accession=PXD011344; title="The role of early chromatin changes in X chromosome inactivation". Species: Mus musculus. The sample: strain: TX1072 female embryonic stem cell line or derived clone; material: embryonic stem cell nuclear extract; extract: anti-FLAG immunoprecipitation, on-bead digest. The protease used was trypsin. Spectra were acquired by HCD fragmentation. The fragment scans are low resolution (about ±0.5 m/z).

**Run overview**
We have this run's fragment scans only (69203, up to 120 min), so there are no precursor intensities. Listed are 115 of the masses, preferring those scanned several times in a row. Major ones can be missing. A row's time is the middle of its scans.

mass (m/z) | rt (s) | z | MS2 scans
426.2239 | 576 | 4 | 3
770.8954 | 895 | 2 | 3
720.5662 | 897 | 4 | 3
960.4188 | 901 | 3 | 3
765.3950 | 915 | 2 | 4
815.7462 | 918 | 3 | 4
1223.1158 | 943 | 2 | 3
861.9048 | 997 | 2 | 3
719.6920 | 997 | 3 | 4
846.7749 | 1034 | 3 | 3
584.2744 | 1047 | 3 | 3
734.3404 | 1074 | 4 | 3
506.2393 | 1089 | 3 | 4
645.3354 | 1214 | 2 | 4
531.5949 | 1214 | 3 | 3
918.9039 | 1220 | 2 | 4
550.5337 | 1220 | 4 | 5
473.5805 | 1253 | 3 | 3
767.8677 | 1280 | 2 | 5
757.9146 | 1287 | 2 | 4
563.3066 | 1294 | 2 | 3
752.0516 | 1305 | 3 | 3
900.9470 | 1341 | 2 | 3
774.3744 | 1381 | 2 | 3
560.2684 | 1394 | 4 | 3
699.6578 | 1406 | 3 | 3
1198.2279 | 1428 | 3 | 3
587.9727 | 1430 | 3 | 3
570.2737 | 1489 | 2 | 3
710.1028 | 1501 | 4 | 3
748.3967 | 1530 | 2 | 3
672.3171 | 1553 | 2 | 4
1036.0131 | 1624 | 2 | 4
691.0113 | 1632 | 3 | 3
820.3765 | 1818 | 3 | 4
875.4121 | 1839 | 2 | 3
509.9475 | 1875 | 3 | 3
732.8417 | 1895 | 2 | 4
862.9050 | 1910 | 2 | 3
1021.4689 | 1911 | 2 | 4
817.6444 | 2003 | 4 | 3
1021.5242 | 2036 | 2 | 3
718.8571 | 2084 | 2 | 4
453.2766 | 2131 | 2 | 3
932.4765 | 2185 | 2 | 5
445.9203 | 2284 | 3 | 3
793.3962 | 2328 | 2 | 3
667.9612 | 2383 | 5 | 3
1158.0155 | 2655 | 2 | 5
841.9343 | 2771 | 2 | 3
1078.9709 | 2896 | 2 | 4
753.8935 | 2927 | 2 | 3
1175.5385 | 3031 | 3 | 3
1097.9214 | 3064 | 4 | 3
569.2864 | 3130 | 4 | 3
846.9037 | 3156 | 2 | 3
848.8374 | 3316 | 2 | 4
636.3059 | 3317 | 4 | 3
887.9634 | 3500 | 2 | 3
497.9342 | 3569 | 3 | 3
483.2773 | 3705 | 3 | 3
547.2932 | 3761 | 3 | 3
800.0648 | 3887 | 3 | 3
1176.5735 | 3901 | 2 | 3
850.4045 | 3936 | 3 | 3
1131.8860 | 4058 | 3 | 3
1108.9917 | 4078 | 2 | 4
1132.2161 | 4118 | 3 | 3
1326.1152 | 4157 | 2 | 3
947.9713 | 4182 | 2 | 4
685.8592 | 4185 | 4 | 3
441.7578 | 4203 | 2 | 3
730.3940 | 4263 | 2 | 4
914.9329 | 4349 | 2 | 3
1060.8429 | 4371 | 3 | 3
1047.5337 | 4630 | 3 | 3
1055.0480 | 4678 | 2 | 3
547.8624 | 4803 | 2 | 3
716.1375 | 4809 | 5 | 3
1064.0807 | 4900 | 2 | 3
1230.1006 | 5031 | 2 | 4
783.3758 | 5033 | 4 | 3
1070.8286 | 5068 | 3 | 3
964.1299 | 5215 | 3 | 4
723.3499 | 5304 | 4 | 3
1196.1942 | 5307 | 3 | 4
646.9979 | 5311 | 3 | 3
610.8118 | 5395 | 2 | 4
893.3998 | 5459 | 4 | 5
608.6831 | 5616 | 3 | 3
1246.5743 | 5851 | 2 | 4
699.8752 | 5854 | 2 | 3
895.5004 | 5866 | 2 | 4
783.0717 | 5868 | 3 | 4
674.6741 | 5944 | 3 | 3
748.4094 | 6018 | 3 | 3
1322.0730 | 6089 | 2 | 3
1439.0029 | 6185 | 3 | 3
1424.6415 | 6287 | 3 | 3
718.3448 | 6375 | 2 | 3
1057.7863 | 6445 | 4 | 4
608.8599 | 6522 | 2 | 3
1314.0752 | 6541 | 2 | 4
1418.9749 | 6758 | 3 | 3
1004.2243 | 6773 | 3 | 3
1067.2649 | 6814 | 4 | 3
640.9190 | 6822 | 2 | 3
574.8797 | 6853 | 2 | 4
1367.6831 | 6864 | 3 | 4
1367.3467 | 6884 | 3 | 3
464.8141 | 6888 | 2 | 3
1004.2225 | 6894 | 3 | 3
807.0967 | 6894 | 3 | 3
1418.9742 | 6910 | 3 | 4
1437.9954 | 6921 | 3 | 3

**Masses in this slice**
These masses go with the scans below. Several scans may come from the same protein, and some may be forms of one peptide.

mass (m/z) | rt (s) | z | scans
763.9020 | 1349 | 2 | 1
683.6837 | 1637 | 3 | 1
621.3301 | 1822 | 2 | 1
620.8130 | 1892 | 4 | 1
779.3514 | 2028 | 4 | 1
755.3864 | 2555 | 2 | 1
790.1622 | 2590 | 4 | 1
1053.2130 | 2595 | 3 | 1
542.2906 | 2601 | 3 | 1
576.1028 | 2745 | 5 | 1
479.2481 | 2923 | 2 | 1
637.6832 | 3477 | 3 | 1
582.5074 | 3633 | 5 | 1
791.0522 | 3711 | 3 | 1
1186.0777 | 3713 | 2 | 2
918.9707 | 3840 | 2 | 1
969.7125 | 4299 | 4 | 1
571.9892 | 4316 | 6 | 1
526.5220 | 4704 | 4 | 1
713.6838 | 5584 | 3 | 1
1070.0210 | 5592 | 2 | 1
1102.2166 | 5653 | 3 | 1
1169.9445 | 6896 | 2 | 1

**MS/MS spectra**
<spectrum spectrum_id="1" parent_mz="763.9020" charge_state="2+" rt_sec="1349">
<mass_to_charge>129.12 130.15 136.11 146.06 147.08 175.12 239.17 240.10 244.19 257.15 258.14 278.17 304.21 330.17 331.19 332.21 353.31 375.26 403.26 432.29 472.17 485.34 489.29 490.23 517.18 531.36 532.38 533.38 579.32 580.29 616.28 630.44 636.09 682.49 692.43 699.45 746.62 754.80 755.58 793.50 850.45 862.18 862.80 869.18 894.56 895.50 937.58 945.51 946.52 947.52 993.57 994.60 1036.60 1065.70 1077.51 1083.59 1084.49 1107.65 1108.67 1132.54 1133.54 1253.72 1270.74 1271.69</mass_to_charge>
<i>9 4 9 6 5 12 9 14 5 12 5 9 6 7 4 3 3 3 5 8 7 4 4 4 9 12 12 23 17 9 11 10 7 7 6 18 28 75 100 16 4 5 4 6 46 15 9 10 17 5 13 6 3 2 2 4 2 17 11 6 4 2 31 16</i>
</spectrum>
Fragment assignments: 754.80 is precursor-H2O^2 | 894.56 is y7 | 1270.74 is y10 | 1107.65 is y9 | 793.50 is y6 | 1271.69 is y10 M+1 | 895.50 is y7 M+1 | 240.10 is b2-NH3 | 993.57 is y8 | 257.15 is b2 | 531.36 is y4 | 175.12 is y1 | 616.28 is b5-NH3 | 1108.67 is y9 M+1 | 630.44 is y5 | 239.17 is b2-H2O | 517.18 is b4-NH3 | 136.11 is imm. Y | 432.29 is y3 | 636.09 is y10^2 | 994.60 is y8 M+1 | 304.21 is y2 | 403.26 is b3-NH3 | 1077.51 is b9-H2O | 1253.72 is y10-NH3
Best candidate: QQYNVTYVVKER (0.99)
Protein: Filamin-B (Flnb, Q80X90)

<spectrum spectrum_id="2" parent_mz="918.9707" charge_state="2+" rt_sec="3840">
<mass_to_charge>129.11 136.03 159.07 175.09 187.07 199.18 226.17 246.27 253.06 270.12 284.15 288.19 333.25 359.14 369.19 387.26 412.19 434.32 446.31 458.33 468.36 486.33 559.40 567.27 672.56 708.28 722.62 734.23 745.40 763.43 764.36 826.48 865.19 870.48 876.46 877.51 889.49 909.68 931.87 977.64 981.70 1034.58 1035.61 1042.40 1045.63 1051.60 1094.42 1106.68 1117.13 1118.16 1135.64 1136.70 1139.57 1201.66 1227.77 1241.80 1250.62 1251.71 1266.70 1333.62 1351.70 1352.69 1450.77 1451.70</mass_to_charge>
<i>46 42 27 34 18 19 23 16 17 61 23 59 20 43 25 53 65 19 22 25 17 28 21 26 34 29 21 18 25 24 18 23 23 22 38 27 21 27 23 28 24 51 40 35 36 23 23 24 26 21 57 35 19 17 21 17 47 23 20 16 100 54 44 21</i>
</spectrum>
Fragment assignments: 1351.70 is y13 | 270.12 is b3-H2O | 288.19 is b3 | 1135.64 is y11 | 1352.69 is y13 M+1 | 387.26 is b4 | 1034.58 is y10 | 1250.62 is y12 | 1450.77 is y14 | 359.14 is y3 | 1035.61 is y10 M+1 | 876.46 is y8 | 1136.70 is y11 M+1 | 175.09 is b2 or y1 | 486.33 is b5 | 977.64 is y9 | 877.51 is y8 M+1 | 369.19 is b4-H2O | 745.40 is y7 | 458.33 is a5 | 1251.71 is y12 M+1 | 446.31 is y4 | 1451.70 is y14 M+1 | 559.40 is y5 | 468.36 is b5-H2O
Best candidate: SSLVVTDTGTMSVLSSPR (0.99)
Protein: DNA repair protein REV1 (Rev1, Q920Q2)

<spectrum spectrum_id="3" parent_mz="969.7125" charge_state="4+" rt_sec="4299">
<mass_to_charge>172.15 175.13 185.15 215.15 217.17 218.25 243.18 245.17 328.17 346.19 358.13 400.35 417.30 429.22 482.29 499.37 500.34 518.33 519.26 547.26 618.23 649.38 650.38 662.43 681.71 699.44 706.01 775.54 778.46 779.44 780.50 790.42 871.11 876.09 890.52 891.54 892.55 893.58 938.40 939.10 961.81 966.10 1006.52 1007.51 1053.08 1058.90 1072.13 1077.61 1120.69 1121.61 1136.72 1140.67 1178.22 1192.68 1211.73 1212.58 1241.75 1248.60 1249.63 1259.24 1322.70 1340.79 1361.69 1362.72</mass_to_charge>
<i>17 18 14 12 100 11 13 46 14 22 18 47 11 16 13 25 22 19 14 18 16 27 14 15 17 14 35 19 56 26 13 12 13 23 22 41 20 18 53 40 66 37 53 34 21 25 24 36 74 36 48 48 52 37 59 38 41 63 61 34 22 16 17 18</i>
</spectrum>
Fragment assignments: 217.17 is a2 | 1248.60 is y11 | 1249.63 is y11 M+1 | 778.46 is y6 | 1006.52 is y8 | 245.17 is b2 | 891.54 is y7 | 1077.61 is y9 | 1007.51 is y8 M+1 | 649.38 is y5 | 779.44 is y6 M+1 | 1058.90 is y31^3 | 346.19 is b3 | 892.55 is y7 M+1 | 518.33 is y4 or b5 | 175.13 is y1 | 1361.69 is y12 | 429.22 is b4-H2O | 650.38 is y5 M+1 | 328.17 is b3-H2O | 417.30 is y3
Best candidate: MLTTAGQAAVGSGDAHGDRSVFADAQLGNADIEMTLER (0.90)
Protein: Plakophilin-2 (Pkp2, Q9CQ73)

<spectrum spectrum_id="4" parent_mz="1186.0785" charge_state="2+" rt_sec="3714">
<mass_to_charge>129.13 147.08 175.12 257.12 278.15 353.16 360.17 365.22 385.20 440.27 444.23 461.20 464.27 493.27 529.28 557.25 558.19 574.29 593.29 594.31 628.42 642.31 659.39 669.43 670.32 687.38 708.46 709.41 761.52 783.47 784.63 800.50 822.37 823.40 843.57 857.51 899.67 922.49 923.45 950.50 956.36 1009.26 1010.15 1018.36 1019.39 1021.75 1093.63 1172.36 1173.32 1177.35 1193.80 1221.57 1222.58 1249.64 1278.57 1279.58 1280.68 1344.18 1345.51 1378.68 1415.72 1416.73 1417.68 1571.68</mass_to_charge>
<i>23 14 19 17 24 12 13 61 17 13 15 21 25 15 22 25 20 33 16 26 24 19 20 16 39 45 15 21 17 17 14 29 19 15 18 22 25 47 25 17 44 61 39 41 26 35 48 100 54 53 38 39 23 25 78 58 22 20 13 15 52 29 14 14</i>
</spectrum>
Fragment assignments: 1278.57 is y12 | 365.22 is y3 | 1279.58 is y12 M+1 | 1177.35 is precursor-H2O^2 | 1415.72 is y13 | 1093.63 is b11 | 922.49 is y8 | 687.38 is b7 | 956.36 is y18^2 or b10 | 670.32 is b7-NH3 | 1221.57 is y11 | 1021.75 is y19^2 | 574.29 is b6 | 1416.73 is y13 M+1 | 800.50 is b8 | 899.67 is y17^2 | 557.25 is b6-NH3 | 923.45 is y8 M+1 | 464.27 is y4 | 278.15 is y2 | 1222.58 is y11 M+1 | 129.13 is b2 | 857.51 is b9 | 461.20 is b5 | 659.39 is a7 | 783.47 is b8-NH3 | 669.43 is b7-H2O | 593.29 is y5 | 444.23 is b5-NH3 | 708.46 is y13^2 | 1571.68 is y15 | 147.08 is y1
Best candidate: AGSNMLLIGVHGPTTPCEEVSMK (0.99)
Protein: Filamin-B (Flnb, Q80X90)

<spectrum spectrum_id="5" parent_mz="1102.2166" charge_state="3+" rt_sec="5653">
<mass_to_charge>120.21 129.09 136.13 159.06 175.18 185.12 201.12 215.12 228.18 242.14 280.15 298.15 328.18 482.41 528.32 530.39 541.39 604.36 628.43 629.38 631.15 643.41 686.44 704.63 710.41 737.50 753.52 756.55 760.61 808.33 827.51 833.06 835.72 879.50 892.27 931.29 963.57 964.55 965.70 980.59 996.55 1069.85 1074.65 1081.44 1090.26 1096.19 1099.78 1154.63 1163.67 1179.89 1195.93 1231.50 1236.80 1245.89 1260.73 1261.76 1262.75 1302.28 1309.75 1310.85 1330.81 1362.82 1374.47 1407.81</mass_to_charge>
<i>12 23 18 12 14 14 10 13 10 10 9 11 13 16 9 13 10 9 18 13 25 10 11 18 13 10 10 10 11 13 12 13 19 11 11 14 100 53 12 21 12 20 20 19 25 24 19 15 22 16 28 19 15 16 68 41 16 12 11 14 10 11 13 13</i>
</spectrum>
Fragment assignments: 963.57 is y9 | 1260.73 is y12 | 964.55 is y9 M+1 | 1261.76 is y12 M+1 | 1195.93 is y22^2 | 631.15 is y12^2 | 1096.19 is precursor-H2O^3 | 129.09 is y1-H2O | 1163.67 is y11 | 136.13 is imm. Y | 704.63 is y13^2 | 482.41 is y9^2 | 1407.81 is y13 | 1374.47 is y25^2 | 328.18 is b3 | 530.39 is y5-NH3 | 215.12 is b2 | 710.41 is y6 | 120.21 is imm. F | 686.44 is b6 | 1309.75 is y24^2
Best candidate: VDIQTEDLEDGTCKVSYFPTVPGVYIVSTK at M+1 (0.90)
Protein: Filamin-B (Flnb, Q80X90)

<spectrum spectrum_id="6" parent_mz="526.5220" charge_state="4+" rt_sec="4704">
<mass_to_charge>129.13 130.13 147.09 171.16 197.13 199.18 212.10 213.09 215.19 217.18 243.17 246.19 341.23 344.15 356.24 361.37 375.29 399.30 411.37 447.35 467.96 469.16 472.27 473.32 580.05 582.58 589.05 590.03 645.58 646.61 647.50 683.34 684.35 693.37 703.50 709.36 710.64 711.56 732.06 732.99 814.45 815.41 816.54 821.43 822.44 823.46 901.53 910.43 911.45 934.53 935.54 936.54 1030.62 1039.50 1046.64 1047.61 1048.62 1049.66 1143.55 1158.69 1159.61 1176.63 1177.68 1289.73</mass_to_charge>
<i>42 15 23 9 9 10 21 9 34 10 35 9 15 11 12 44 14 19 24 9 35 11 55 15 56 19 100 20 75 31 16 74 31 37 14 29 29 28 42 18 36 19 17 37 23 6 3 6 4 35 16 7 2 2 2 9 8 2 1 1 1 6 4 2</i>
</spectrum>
Fragment assignments: 589.05 is y10^2 | 645.58 is y11^2 | 683.34 is b6 | 472.27 is b4 | 129.13 is y1-H2O | 693.37 is y6 | 821.43 is y7 | 814.45 is b7 | 934.53 is y8 | 467.96 is y8^2 | 684.35 is b6 M+1 | 411.37 is y7^2 | 147.09 is y1 | 822.44 is y7 M+1 | 815.41 is b7 M+1 | 935.54 is y8 M+1 | 341.23 is b3 | 473.32 is b4 M+1 | 1047.61 is y9 | 447.35 is y4 | 171.16 is b3^2 | 246.19 is y2 | 910.43 is b8-NH3 | 1176.63 is y10 | 911.45 is b8-NH3 M+1 | 1177.68 is y10 M+1 | 1039.50 is b9-NH3 | 1030.62 is y9-NH3 | 1289.73 is y11
Best candidate: KPDMPNMLEILKDMNSVK (0.99)
Protein: Mitochondrial fission regulator 1 (Mtfr1, Q99MB2)

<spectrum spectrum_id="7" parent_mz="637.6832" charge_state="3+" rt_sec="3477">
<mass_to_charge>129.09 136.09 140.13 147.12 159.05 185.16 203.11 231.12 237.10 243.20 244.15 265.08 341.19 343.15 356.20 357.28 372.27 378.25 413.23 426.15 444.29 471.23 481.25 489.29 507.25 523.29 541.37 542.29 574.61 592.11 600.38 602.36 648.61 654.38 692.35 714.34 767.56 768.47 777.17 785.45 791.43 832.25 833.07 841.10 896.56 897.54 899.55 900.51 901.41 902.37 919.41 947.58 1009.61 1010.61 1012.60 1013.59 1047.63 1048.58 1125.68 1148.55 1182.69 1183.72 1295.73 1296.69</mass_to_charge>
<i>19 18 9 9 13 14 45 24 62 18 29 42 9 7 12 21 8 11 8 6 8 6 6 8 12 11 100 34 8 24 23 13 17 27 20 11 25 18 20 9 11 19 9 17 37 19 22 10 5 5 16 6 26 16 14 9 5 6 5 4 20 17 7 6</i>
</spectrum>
Fragment assignments: 203.11 is a2 | 896.56 is y17-H2O^2 | 244.15 is y2 | 592.11 is y11^2 | 231.12 is b2 | 600.38 is y5 | 899.55 is b9 or y8 | 777.17 is y15^2 | 1182.69 is y11 | 129.09 is y1-H2O | 648.61 is y12^2 | 841.10 is y16^2 | 1183.72 is y11 M+1 | 1012.60 is y9 or b10 | 507.25 is y9^2 or b10^2 | 714.34 is y6 | 785.45 is y7 | 147.12 is y1 | 341.19 is b3-H2O | 489.29 is a5 | 372.27 is y3 | 1295.73 is y12 | 1296.69 is y12 M+1 | 1125.68 is y10
Best candidate: TEQGTVIGLLNANPMKPK (0.99)
Protein: Protein MCM10 homolog (Mcm10, Q0VBD2)

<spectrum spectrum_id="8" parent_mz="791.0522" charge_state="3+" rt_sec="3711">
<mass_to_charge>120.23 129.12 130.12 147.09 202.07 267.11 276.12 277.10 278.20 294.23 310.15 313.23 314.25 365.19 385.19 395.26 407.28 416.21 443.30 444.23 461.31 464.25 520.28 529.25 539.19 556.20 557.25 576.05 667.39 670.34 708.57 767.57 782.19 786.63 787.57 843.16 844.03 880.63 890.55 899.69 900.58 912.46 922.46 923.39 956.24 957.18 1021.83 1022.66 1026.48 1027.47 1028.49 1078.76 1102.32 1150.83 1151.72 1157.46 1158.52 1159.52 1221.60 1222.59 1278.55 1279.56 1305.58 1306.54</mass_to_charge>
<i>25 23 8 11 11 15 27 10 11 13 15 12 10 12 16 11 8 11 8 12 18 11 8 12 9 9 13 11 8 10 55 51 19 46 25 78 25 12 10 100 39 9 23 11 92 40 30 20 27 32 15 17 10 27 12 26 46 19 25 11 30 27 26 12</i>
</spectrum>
The same neutral mass as scan 4, in a different charge state and at about the same time. Recurring here: scan 4's y3, y4, y8, y11, y12, y13^2, y17^2 and y19^2.
Fragment assignments: 899.69 is y17^2 | 956.24 is y18^2 | 843.16 is y16^2 | 708.57 is y13^2 | 767.57 is y22^3 | 786.63 is y15^2 | 1278.55 is y12 | 1021.83 is y19^2 | 1279.56 is y12 M+1 | 1150.83 is y22^2 | 1221.60 is y11 | 129.12 is b2 | 922.46 is y8 | 461.31 is b5 | 1078.76 is y20^2 | 557.25 is b6-NH3 | 444.23 is b5-NH3 | 365.19 is y3 | 313.23 is b4-NH3 | 147.09 is y1 | 923.39 is y8 M+1 | 278.20 is y2 | 464.25 is y4 | 1222.59 is y11 M+1 | 576.05 is b12^2 | 670.34 is b7-NH3 | 443.30 is b5-H2O
Best candidate: AGSNMLLIGVHGPTTPCEEVSMK (0.99)
Protein: Filamin-B (Flnb, Q80X90)

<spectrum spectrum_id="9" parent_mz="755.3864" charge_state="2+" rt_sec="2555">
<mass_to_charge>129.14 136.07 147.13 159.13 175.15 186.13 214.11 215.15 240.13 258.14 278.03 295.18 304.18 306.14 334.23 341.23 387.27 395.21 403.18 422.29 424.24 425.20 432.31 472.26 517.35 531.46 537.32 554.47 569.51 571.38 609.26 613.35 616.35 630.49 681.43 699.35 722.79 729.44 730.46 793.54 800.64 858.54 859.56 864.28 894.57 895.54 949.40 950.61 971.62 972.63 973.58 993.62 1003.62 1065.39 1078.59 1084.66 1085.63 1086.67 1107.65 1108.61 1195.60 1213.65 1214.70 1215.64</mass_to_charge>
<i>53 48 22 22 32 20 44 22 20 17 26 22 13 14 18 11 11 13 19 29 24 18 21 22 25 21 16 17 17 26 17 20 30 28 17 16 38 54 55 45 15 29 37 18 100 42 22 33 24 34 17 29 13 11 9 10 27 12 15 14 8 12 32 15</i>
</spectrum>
Compared with scan 1, the neutral mass is about 17.03 Da lighter. The peaks in common include that scan's y2, y3, y4, y5, y6, y7, y8 and y9. Shifted by that mass: scan 1's b2 to 240.13.
Fragment assignments: 894.57 is y7 | 136.07 is imm. Y | 793.54 is y6 | 895.54 is y7 M+1 | 175.15 is y1 | 616.35 is b5 | 993.62 is y8 | 630.49 is y5 | 517.35 is b4 | 531.46 is y4 | 432.31 is y3 | 240.13 is b2 | 403.18 is b3 | 554.47 is y9^2 | 699.35 is b6-H2O | 1107.65 is y9 | 304.18 is y2 | 1078.59 is b9
Best candidate: [-17.0265]-QQYNVTYVVKER (0.99)
Protein: Filamin-B (Flnb, Q80X90)

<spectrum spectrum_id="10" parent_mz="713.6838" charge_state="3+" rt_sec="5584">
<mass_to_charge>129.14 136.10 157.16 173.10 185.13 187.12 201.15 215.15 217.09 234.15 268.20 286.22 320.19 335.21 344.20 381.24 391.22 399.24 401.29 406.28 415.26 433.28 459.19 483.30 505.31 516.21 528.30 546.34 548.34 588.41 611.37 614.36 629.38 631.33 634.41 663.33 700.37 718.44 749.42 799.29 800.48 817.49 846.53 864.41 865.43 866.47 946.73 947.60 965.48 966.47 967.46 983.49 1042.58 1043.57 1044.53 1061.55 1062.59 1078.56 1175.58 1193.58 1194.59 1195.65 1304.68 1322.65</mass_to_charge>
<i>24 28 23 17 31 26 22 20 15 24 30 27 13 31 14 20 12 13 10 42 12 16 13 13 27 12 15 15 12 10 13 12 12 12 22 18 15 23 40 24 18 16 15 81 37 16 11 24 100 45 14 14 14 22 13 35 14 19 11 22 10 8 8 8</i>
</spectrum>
Fragment assignments: 965.48 is y9 | 864.41 is y8 | 966.47 is y9 M+1 | 406.28 is y4 | 749.42 is y7 | 865.43 is y8 M+1 | 1061.55 is b10 | 335.21 is y3 | 185.13 is b2 | 268.20 is b3-H2O | 286.22 is b3 | 505.31 is y5 | 129.14 is y1-H2O | 234.15 is y2 | 718.44 is b7 | 157.16 is a2 | 1193.58 is y11 | 634.41 is y6 | 1043.57 is b10-H2O | 381.24 is b4-H2O | 1078.56 is y10 | 817.49 is b8 | 528.30 is b5-H2O | 700.37 is b7-H2O | 546.34 is b5 | 1062.59 is b10 M+1 | 1044.53 is b10-H2O M+1 | 483.30 is y9^2 | 399.24 is b4 | 629.38 is b12-H2O^2 | 1175.58 is y11-H2O | 1194.59 is y11 M+1 | 1322.65 is y12 | 1304.68 is y12-H2O
Best candidate: LATLFGDVEDLTDDEVATSK (0.99)
Protein: Protein MCM10 homolog (Mcm10, Q0VBD2)

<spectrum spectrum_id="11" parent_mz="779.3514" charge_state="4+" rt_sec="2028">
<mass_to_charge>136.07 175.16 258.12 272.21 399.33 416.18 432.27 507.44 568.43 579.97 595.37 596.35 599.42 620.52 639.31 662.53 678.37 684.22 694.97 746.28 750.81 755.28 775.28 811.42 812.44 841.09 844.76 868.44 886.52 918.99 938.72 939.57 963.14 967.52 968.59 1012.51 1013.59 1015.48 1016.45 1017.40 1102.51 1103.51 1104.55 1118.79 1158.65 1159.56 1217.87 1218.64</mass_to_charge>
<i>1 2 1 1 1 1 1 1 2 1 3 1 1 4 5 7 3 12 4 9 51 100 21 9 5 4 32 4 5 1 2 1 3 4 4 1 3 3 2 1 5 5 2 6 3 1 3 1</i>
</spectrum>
Fragment assignments: 755.28 is precursor-H3PO4^4 | 750.81 is b13-H2O^2 | 775.28 is precursor-H2O^4 | 684.22 is y16^3 | 811.42 is b7 | 1102.51 is y8 | 886.52 is y6 | 812.44 is b7 M+1 | 967.52 is b9-H3PO4 | 968.59 is b9-H3PO4 M+1 | 1015.48 is y7 | 678.37 is b6-H2O | 595.37 is y4 | 175.16 is y1 | 938.72 is b16^2 | 432.27 is y3 | 596.35 is y4 M+1 | 136.07 is imm. Y
Best candidate: RLEISPDSS[+79.9663]PERAHYGHSEYQYAWR (0.60); alternatively RLEISPDS[+79.9663]SPERAHYGHSEYQYAWR (0.20); alternatively RLEISPDSSPERAHY[+79.9663]GHSEYQYAWR (0.10)
These differ only in where the modification sits.
Protein: Plakophilin-2 (Pkp2, Q9CQ73)

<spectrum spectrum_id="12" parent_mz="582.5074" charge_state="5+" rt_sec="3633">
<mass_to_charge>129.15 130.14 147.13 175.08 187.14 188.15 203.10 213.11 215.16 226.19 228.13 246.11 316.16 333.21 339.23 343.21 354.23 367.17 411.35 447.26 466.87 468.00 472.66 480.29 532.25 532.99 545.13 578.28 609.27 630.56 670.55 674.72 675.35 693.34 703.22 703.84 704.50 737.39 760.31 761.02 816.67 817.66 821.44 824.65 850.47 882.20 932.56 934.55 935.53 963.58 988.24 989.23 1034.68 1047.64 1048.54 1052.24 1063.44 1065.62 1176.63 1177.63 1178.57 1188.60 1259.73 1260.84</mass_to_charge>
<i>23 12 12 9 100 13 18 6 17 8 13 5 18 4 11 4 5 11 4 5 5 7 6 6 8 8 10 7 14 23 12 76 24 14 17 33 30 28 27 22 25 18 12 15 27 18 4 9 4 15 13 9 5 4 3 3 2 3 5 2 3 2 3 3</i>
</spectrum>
Relative to scan 6, the neutral mass is about 805.44 Da heavier. Shared peaks include scan 6's y1, y2, y4, y6, y7, y7^2, y9 and y10.
Fragment assignments: 187.14 is a2 | 816.67 is y14^2 | 675.35 is y6-H2O | 129.15 is y1-H2O | 882.20 is y15^2 | 316.16 is y3-NH3 | 215.16 is b2 | 693.34 is y6 | 228.13 is y2-H2O | 988.24 is y17^2 or b18^2 | 821.44 is y7 | 147.13 is y1 | 934.55 is y8 or b9 | 578.28 is y5 | 246.11 is y2 | 1176.63 is y10 | 447.26 is y4 | 411.35 is y7^2 | 333.21 is y3 | 1047.64 is y9 | 1052.24 is y18^2 | 1048.54 is y9 M+1 | 1259.73 is b12-H2O | 1260.84 is b12-H2O M+1 | 1177.63 is y10 M+1
Best candidate: TLATGHPKKPDMPNMLEILKDMNSVK (0.98)
Protein: Mitochondrial fission regulator 1 (Mtfr1, Q99MB2)

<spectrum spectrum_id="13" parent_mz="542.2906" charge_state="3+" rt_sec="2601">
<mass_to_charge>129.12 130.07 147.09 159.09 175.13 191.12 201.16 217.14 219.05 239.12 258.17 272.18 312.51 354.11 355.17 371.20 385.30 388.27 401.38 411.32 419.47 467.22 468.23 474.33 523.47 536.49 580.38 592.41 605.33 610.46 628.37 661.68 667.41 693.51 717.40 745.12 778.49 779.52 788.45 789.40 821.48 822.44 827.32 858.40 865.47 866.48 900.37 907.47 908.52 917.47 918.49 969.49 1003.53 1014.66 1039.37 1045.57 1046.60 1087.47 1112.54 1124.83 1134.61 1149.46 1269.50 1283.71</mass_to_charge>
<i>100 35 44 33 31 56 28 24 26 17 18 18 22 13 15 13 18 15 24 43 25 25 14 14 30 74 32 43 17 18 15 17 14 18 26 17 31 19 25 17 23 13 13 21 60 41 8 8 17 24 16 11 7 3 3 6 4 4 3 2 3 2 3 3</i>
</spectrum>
Fragment assignments: 129.12 is y1-H2O | 536.49 is precursor-H2O^3 | 147.09 is y1 | 523.47 is y9^2 | 717.40 is y6 | 467.22 is b4 | 788.45 is y7 | 419.47 is b7^2 | 917.47 is y8 | 610.46 is b11-H2O^2 | 258.17 is y2-NH3 | 908.52 is b8 | 239.12 is b2 | 918.49 is y8 M+1 | 388.27 is y3 | 371.20 is y3-NH3 | 354.11 is b3 | 1045.57 is y9 | 1046.60 is y9 M+1
Best candidate: HTDILKEAEAELQK (0.99)
Protein: Protein MCM10 homolog (Mcm10, Q0VBD2)

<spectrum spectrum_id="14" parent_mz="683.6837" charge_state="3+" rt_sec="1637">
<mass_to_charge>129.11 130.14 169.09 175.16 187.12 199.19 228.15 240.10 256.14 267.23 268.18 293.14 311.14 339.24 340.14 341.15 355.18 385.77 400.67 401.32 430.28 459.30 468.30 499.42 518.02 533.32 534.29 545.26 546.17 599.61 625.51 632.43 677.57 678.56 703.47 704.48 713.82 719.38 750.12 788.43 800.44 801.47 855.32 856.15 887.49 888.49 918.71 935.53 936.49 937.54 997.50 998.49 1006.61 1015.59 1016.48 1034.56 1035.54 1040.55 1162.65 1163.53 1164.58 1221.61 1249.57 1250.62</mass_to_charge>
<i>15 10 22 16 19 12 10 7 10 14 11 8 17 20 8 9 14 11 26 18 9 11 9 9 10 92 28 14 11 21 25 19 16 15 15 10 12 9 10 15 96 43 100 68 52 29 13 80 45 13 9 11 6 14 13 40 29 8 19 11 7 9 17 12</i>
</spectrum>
Fragment assignments: 800.44 is y8 | 533.32 is y5 | 935.53 is b8 | 887.49 is y9 | 936.49 is b8 M+1 | 801.47 is y8 M+1 | 1034.56 is b9 | 888.49 is y9 M+1 | 1035.54 is b9 M+1 | 534.29 is y5 M+1 | 625.51 is b11^2 | 1162.65 is b10 | 632.43 is b5 or y6 | 1249.57 is b11 | 175.16 is y1 | 129.11 is a1 | 703.47 is y7 | 788.43 is b7-H2O | 1015.59 is y10 | 267.23 is y5^2 | 1250.62 is b11 M+1 | 998.49 is y10-NH3 | 1163.53 is b10 M+1 | 750.12 is b14-H2O^2 | 518.02 is b9^2 | 468.30 is b8^2 | 719.38 is b6 | 997.50 is y10-H2O | 499.42 is y10-H2O^2 | 1006.61 is a9
Best candidate: RFLQSSSEVQSPAVPSSSR (0.99)
Protein: Protein MCM10 homolog (Mcm10, Q0VBD2)

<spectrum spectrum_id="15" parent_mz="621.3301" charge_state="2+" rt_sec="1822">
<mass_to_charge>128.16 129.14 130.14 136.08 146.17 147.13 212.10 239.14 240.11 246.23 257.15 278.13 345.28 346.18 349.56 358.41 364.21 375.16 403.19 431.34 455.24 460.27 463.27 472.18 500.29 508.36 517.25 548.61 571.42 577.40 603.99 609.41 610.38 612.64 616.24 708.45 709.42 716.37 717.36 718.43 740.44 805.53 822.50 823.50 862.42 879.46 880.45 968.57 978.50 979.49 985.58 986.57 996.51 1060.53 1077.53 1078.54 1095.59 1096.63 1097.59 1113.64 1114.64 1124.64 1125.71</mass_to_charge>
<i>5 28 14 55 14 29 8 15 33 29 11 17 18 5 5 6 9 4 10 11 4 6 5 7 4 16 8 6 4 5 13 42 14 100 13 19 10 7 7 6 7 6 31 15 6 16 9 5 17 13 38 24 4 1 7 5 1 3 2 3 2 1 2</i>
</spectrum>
Against scan 1, the neutral mass is about 285.14 Da lighter. Shared peaks include that scan's b2. Moved by the same mass: scan 1's y3 to 147.13 (y1 here), y4 to 246.23 (y2 here), y5 to 345.28 (y3 here), y6 to 508.36 (y4 here), y7 to 609.41 (y5 here).
Fragment assignments: 612.64 is precursor-H2O^2 | 136.08 is imm. Y | 609.41 is y5 | 985.58 is y8 | 240.11 is b2-NH3 | 822.50 is y7 | 147.13 is y1 | 246.23 is y2 | 129.14 is y1-H2O | 986.57 is y8 M+1 | 708.45 is y6 | 345.28 is y3 | 978.50 is b8-H2O | 879.46 is b7-H2O | 508.36 is y4 | 239.14 is b2-H2O | 823.50 is y7 M+1 | 610.38 is y5 M+1 | 616.24 is b5-NH3 | 257.15 is b2 | 403.19 is b3-NH3 | 709.42 is y6 M+1 | 517.25 is b4-NH3 | 1077.53 is b9-H2O | 716.37 is b6-H2O | 805.53 is y7-NH3 | 996.51 is b8 | 1096.63 is y9-NH3 | 1113.64 is y9 | 1097.59 is y9-NH3 M+1 | 1114.64 is y9 M+1
Best candidate: QQYNVTYVVK (0.99)
Protein: Filamin-B (Flnb, Q80X90)

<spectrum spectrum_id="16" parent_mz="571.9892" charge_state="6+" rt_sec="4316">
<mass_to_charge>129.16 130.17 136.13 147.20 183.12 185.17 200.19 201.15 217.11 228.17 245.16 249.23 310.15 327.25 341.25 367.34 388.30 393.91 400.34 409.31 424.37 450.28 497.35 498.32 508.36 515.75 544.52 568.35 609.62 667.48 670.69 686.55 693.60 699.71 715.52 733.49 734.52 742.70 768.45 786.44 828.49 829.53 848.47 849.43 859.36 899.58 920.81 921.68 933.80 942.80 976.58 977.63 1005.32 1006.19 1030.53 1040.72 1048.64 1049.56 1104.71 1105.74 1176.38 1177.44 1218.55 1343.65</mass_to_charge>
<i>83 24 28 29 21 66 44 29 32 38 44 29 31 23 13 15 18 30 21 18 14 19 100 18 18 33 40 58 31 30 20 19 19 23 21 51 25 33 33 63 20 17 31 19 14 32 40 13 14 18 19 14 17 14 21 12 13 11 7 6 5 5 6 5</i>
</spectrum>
Fragment assignments: 129.16 is y1-H2O | 185.17 is a2 | 733.49 is y6 | 920.81 is y23^3 | 609.62 is y10^2 | 848.47 is y7 | 310.15 is y2 | 667.48 is b6 | 147.20 is y1 | 136.13 is imm. Y | 734.52 is y6 M+1 | 327.25 is b3 | 699.71 is b18^3 | 715.52 is y6-H2O | 670.69 is b17^3 | 849.43 is y7 M+1 | 976.58 is y8 | 508.36 is y4 | 409.31 is y3 | 1005.32 is b17^2 | 367.34 is y6^2 | 859.36 is b15^2 | 1048.64 is b18^2 | 1104.71 is y9 | 1105.74 is y9 M+1
Best candidate: VLNIVKPNVGHFRELYESILQKDPQVVYK at M+1 (0.95)
Protein: Phosphatidate cytidylyltransferase, mitochondrial (Tamm41, Q3TUH1)

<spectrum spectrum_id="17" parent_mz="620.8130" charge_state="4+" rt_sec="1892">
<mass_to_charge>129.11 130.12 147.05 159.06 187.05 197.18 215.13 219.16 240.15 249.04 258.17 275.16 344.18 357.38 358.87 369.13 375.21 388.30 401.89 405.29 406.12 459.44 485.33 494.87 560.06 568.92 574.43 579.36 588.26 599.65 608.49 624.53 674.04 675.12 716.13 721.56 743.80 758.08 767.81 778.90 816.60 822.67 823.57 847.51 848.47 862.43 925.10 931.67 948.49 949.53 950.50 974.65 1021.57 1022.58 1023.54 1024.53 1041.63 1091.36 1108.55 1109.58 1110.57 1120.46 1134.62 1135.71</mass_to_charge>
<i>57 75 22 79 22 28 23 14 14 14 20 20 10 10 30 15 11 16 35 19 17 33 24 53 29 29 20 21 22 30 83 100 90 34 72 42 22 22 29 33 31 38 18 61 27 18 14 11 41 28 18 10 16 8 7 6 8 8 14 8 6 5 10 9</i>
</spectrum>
Fragment assignments: 624.53 is b12^2 | 674.04 is b13^2 | 159.06 is imm. W | 847.51 is y7 or b8 | 129.11 is y1-H2O | 948.49 is y8 | 949.53 is y8 M+1 | 485.33 is b4 | 147.05 is y1 | 758.08 is b14-H2O^2 | 275.16 is y2 | 258.17 is b2 | 574.43 is y4 | 388.30 is y3 | 369.13 is b3-NH3 | 240.15 is b2-H2O | 1134.62 is y9 | 1135.71 is y9 M+1
Best candidate: KEQVPAGHSQGQVWTGDTWIQK (0.99)
Protein: Inactive tyrosine-protein kinase PRAG1 (Prag1, Q571I4)

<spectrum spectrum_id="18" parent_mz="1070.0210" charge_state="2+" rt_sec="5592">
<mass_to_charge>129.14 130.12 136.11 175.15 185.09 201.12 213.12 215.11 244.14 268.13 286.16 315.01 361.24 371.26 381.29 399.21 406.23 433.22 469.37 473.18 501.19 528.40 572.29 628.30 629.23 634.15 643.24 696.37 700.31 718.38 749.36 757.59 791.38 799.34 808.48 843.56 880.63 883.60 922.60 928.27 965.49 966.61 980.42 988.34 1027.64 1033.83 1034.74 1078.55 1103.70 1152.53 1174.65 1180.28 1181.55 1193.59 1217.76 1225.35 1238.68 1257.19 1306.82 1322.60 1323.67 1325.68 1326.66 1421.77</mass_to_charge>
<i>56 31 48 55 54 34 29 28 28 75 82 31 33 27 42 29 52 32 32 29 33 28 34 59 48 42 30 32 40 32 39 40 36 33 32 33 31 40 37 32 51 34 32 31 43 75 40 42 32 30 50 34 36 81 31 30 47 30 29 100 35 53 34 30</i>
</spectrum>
The same neutral mass as scan 10, at another charge and at about the same time. The peaks in common include that scan's b4, b7, y4, y7, y9, y10, y11 and y12.
Fragment assignments: 1322.60 is y12 | 286.16 is b3 | 1193.59 is y11 | 268.13 is b3-H2O | 129.14 is y1-H2O | 185.09 is b2 | 406.23 is y4 | 965.49 is y9 | 1174.65 is b11 | 1078.55 is y10 | 381.29 is b4-H2O | 749.36 is y7 | 1323.67 is y12 M+1 | 966.61 is y9 M+1 | 718.38 is b7 | 1421.77 is y13 | 399.21 is b4 | 528.40 is b5-H2O | 371.26 is a4
Best candidate: LATLFGDVEDLTDDEVATSK (0.99)
Protein: Protein MCM10 homolog (Mcm10, Q0VBD2)

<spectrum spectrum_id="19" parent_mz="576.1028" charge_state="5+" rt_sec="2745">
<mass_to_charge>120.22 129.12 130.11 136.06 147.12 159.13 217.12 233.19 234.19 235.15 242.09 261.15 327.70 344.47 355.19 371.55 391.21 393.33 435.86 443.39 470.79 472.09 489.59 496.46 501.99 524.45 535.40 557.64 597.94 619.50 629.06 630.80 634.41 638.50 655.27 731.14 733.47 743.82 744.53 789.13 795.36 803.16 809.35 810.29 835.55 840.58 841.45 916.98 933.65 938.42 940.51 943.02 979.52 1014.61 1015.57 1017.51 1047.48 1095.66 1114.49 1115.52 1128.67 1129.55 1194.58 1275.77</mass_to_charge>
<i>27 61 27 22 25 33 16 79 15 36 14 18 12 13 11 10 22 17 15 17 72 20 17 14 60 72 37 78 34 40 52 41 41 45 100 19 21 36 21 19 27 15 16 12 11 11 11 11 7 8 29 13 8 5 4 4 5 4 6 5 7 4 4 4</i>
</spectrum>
Fragment assignments: 233.19 is a2 | 129.12 is y1-H2O | 501.99 is y14^3 | 638.50 is y12^2 | 634.41 is y6 | 630.80 is b11^2 | 535.40 is y5 | 940.51 is y9-NH3 | 795.36 is b7 | 147.12 is y1 | 391.21 is y3 | 733.47 is y7 | 261.15 is b2 | 809.35 is y15^2 | 435.86 is y8^2 | 916.98 is y17^2 | 840.58 is y23^3 | 1128.67 is y11 | 1014.61 is y10 | 1275.77 is y12 | 1017.51 is a9 | 1015.57 is y10 M+1
Best candidate: FIPHENGIHTIDVKFNGSHVVGSPFK (0.99)
Protein: Filamin-B (Flnb, Q80X90)

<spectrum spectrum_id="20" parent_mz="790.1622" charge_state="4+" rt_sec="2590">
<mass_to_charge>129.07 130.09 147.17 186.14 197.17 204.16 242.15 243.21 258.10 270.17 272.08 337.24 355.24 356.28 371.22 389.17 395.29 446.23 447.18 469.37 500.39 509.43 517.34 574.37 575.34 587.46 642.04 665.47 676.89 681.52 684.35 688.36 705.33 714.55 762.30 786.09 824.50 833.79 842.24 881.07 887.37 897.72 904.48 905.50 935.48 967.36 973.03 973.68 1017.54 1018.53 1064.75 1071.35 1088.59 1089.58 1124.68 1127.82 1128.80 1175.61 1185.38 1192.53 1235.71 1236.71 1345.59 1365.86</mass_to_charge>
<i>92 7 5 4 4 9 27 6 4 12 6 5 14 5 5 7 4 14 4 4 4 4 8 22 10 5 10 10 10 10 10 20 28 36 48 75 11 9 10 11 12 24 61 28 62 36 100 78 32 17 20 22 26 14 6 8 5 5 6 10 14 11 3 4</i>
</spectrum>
Fragment assignments: 973.03 is y28^3 | 129.07 is y1-H2O | 786.09 is precursor-H2O^4 | 935.48 is y27^3 | 904.48 is y10 | 714.55 is b19^3 | 1017.54 is y11 | 905.50 is y10 M+1 | 242.15 is b2 | 1088.59 is y12 | 897.72 is b16^2 | 1071.35 is b19^2 | 574.37 is y7 | 688.36 is y8 | 1018.53 is y11 M+1 | 1089.58 is y12 M+1 | 446.23 is y5 | 1235.71 is y13 or b22^2 | 355.24 is b3 | 887.37 is y10-NH3 | 824.50 is b15-H2O^2 or b22^3 | 575.34 is y7 M+1 | 642.04 is b17^3 | 204.16 is y2 | 833.79 is b15^2 | 517.34 is y6 | 1127.82 is b20^2 | 389.17 is y4 | 1185.38 is b21^2 | 371.22 is y4-H2O | 337.24 is b3-H2O | 147.17 is y1 | 395.29 is y9^2 | 447.18 is y5 M+1 | 186.14 is y2-H2O | 469.37 is b4 | 1365.86 is b12
Best candidate: IKINGLENRVEVGKDQEFAIDTNGAGGQGK (0.99)
Protein: Filamin-B (Flnb, Q80X90)

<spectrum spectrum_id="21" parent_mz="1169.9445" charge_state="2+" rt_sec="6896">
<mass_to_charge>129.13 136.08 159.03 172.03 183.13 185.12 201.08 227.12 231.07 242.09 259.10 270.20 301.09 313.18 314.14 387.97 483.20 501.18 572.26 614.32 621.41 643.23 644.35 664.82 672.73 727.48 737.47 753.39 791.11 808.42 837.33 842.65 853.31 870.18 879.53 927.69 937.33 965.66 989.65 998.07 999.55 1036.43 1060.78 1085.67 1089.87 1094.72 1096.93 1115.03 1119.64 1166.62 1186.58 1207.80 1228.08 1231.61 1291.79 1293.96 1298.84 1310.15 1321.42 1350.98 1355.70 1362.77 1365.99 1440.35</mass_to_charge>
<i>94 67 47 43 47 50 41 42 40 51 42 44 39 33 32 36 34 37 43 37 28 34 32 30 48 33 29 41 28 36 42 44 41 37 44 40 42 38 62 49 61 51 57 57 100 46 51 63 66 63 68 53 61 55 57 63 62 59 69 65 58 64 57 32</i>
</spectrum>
Fragment assignments: none
Best candidate: no confident match

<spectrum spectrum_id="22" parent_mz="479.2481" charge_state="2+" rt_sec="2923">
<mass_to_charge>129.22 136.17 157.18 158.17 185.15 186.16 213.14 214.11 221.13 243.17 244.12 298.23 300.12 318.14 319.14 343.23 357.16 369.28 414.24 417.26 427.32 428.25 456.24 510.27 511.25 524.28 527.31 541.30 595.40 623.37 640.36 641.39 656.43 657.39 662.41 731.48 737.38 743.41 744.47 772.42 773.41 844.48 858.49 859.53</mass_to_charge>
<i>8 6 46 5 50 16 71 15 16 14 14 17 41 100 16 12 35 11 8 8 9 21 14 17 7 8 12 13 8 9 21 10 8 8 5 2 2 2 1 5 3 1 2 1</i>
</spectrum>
Fragment assignments: 318.14 is y3 | 185.15 is b2 | 157.18 is a2 | 300.12 is y3-H2O | 640.36 is b6 | 298.23 is b3 | 221.13 is y2 | 541.30 is b5 | 641.39 is b6 M+1 | 427.32 is b4 | 623.37 is b6-NH3 | 417.26 is y4 | 524.28 is b5-NH3 | 737.38 is b7
Best candidate: ALIENVPDS (0.99)
Protein: Mitochondrial fission regulator 1 (Mtfr1, Q99MB2)

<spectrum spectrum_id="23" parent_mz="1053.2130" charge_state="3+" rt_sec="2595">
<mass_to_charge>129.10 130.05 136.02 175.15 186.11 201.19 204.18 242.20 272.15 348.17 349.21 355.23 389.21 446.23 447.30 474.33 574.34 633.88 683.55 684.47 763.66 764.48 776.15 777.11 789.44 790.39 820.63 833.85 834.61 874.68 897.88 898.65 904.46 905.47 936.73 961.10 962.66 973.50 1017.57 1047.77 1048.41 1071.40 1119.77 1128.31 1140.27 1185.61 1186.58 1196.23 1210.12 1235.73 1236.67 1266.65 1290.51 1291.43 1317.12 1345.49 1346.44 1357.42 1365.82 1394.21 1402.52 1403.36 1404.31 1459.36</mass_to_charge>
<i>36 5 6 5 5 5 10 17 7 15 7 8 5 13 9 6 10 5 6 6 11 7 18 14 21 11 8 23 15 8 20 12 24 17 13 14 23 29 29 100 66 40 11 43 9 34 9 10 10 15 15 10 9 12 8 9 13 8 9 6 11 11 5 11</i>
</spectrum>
The same neutral mass as scan 20, at another charge and at about the same time. Recurring here: that scan's b19^2, b21^2, y2, y4, y5, y7, y10 and y11.
Fragment assignments: 1071.40 is b19^2 | 129.10 is y1-H2O | 1185.61 is b21^2 | 1017.57 is y11 | 904.46 is y10 | 833.85 is b15^2 | 789.44 is y9 | 897.88 is b16^2 | 776.15 is b14^2 | 242.20 is b2 | 905.47 is y10 M+1 | 1235.73 is y13 or b22^2 | 446.23 is y5 | 790.39 is y9 M+1 | 1402.52 is y27^2 | 204.18 is y2 | 574.34 is y7 | 1266.65 is b11 | 1365.82 is b12 | 1345.49 is y26^2 | 355.23 is b3 | 1317.12 is y25^2 | 683.55 is b12^2 | 389.21 is y4 | 633.88 is b11^2
Best candidate: IKINGLENRVEVGKDQEFAIDTNGAGGQGK (0.99)
Protein: Filamin-B (Flnb, Q80X90)

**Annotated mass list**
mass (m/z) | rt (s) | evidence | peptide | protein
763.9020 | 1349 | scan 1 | QQYNVTYVVKER | Flnb
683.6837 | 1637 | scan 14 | RFLQSSSEVQSPAVPSSSR | Mcm10
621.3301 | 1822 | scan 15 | QQYNVTYVVK | Flnb
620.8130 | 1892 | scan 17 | KEQVPAGHSQGQVWTGDTWIQK | Prag1
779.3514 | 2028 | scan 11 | RLEISPDSS[+79.9663]PERAHYGHSEYQYAWR (site uncertain) | Pkp2
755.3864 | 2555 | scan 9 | [-17.0265]-QQYNVTYVVKER | Flnb
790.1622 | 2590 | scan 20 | IKINGLENRVEVGKDQEFAIDTNGAGGQGK | Flnb
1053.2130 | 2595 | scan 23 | IKINGLENRVEVGKDQEFAIDTNGAGGQGK | Flnb
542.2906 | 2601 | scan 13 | HTDILKEAEAELQK | Mcm10
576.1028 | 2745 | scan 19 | FIPHENGIHTIDVKFNGSHVVGSPFK | Flnb
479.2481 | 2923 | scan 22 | ALIENVPDS | Mtfr1
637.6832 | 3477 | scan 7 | TEQGTVIGLLNANPMKPK | Mcm10
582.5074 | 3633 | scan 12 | TLATGHPKKPDMPNMLEILKDMNSVK | Mtfr1
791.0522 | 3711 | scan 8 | AGSNMLLIGVHGPTTPCEEVSMK | Flnb
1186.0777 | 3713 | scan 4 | AGSNMLLIGVHGPTTPCEEVSMK | Flnb
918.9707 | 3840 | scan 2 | SSLVVTDTGTMSVLSSPR | Rev1
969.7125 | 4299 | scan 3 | MLTTAGQAAVGSGDAHGDRSVFADAQLGNADIEMTLER | Pkp2
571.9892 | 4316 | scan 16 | VLNIVKPNVGHFRELYESILQKDPQVVYK at M+1 | Tamm41
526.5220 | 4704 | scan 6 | KPDMPNMLEILKDMNSVK | Mtfr1
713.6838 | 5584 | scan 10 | LATLFGDVEDLTDDEVATSK | Mcm10
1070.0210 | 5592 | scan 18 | LATLFGDVEDLTDDEVATSK | Mcm10
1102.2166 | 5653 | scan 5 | VDIQTEDLEDGTCKVSYFPTVPGVYIVSTK at M+1 | Flnb
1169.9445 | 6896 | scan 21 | unassigned | -

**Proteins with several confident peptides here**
- Scans 1, 4, 5, 8, 9, 15, 19, 20 and 23: 6 peptides of Filamin-B (Flnb, Q80X90). These scans cover residues 947-976, 2045-2074, 2347-2372, 2540-2562 and 2567-2578 of its 2602 residues.
- Scans 3 and 11: 2 peptides of Plakophilin-2 (Pkp2, Q9CQ73). These scans cover residues 147-171 and 276-313 of its 795 residues.
- Scans 6, 12 and 22: 3 peptides of Mitochondrial fission regulator 1 (Mtfr1, Q99MB2). These scans cover residues 222-247 and 320-328 of its 328 residues.
- Scans 7, 10, 13, 14 and 18: 4 peptides of Protein MCM10 homolog (Mcm10, Q0VBD2). These scans cover residues 74-93, 361-378, 595-613 and 751-764 of its 885 residues.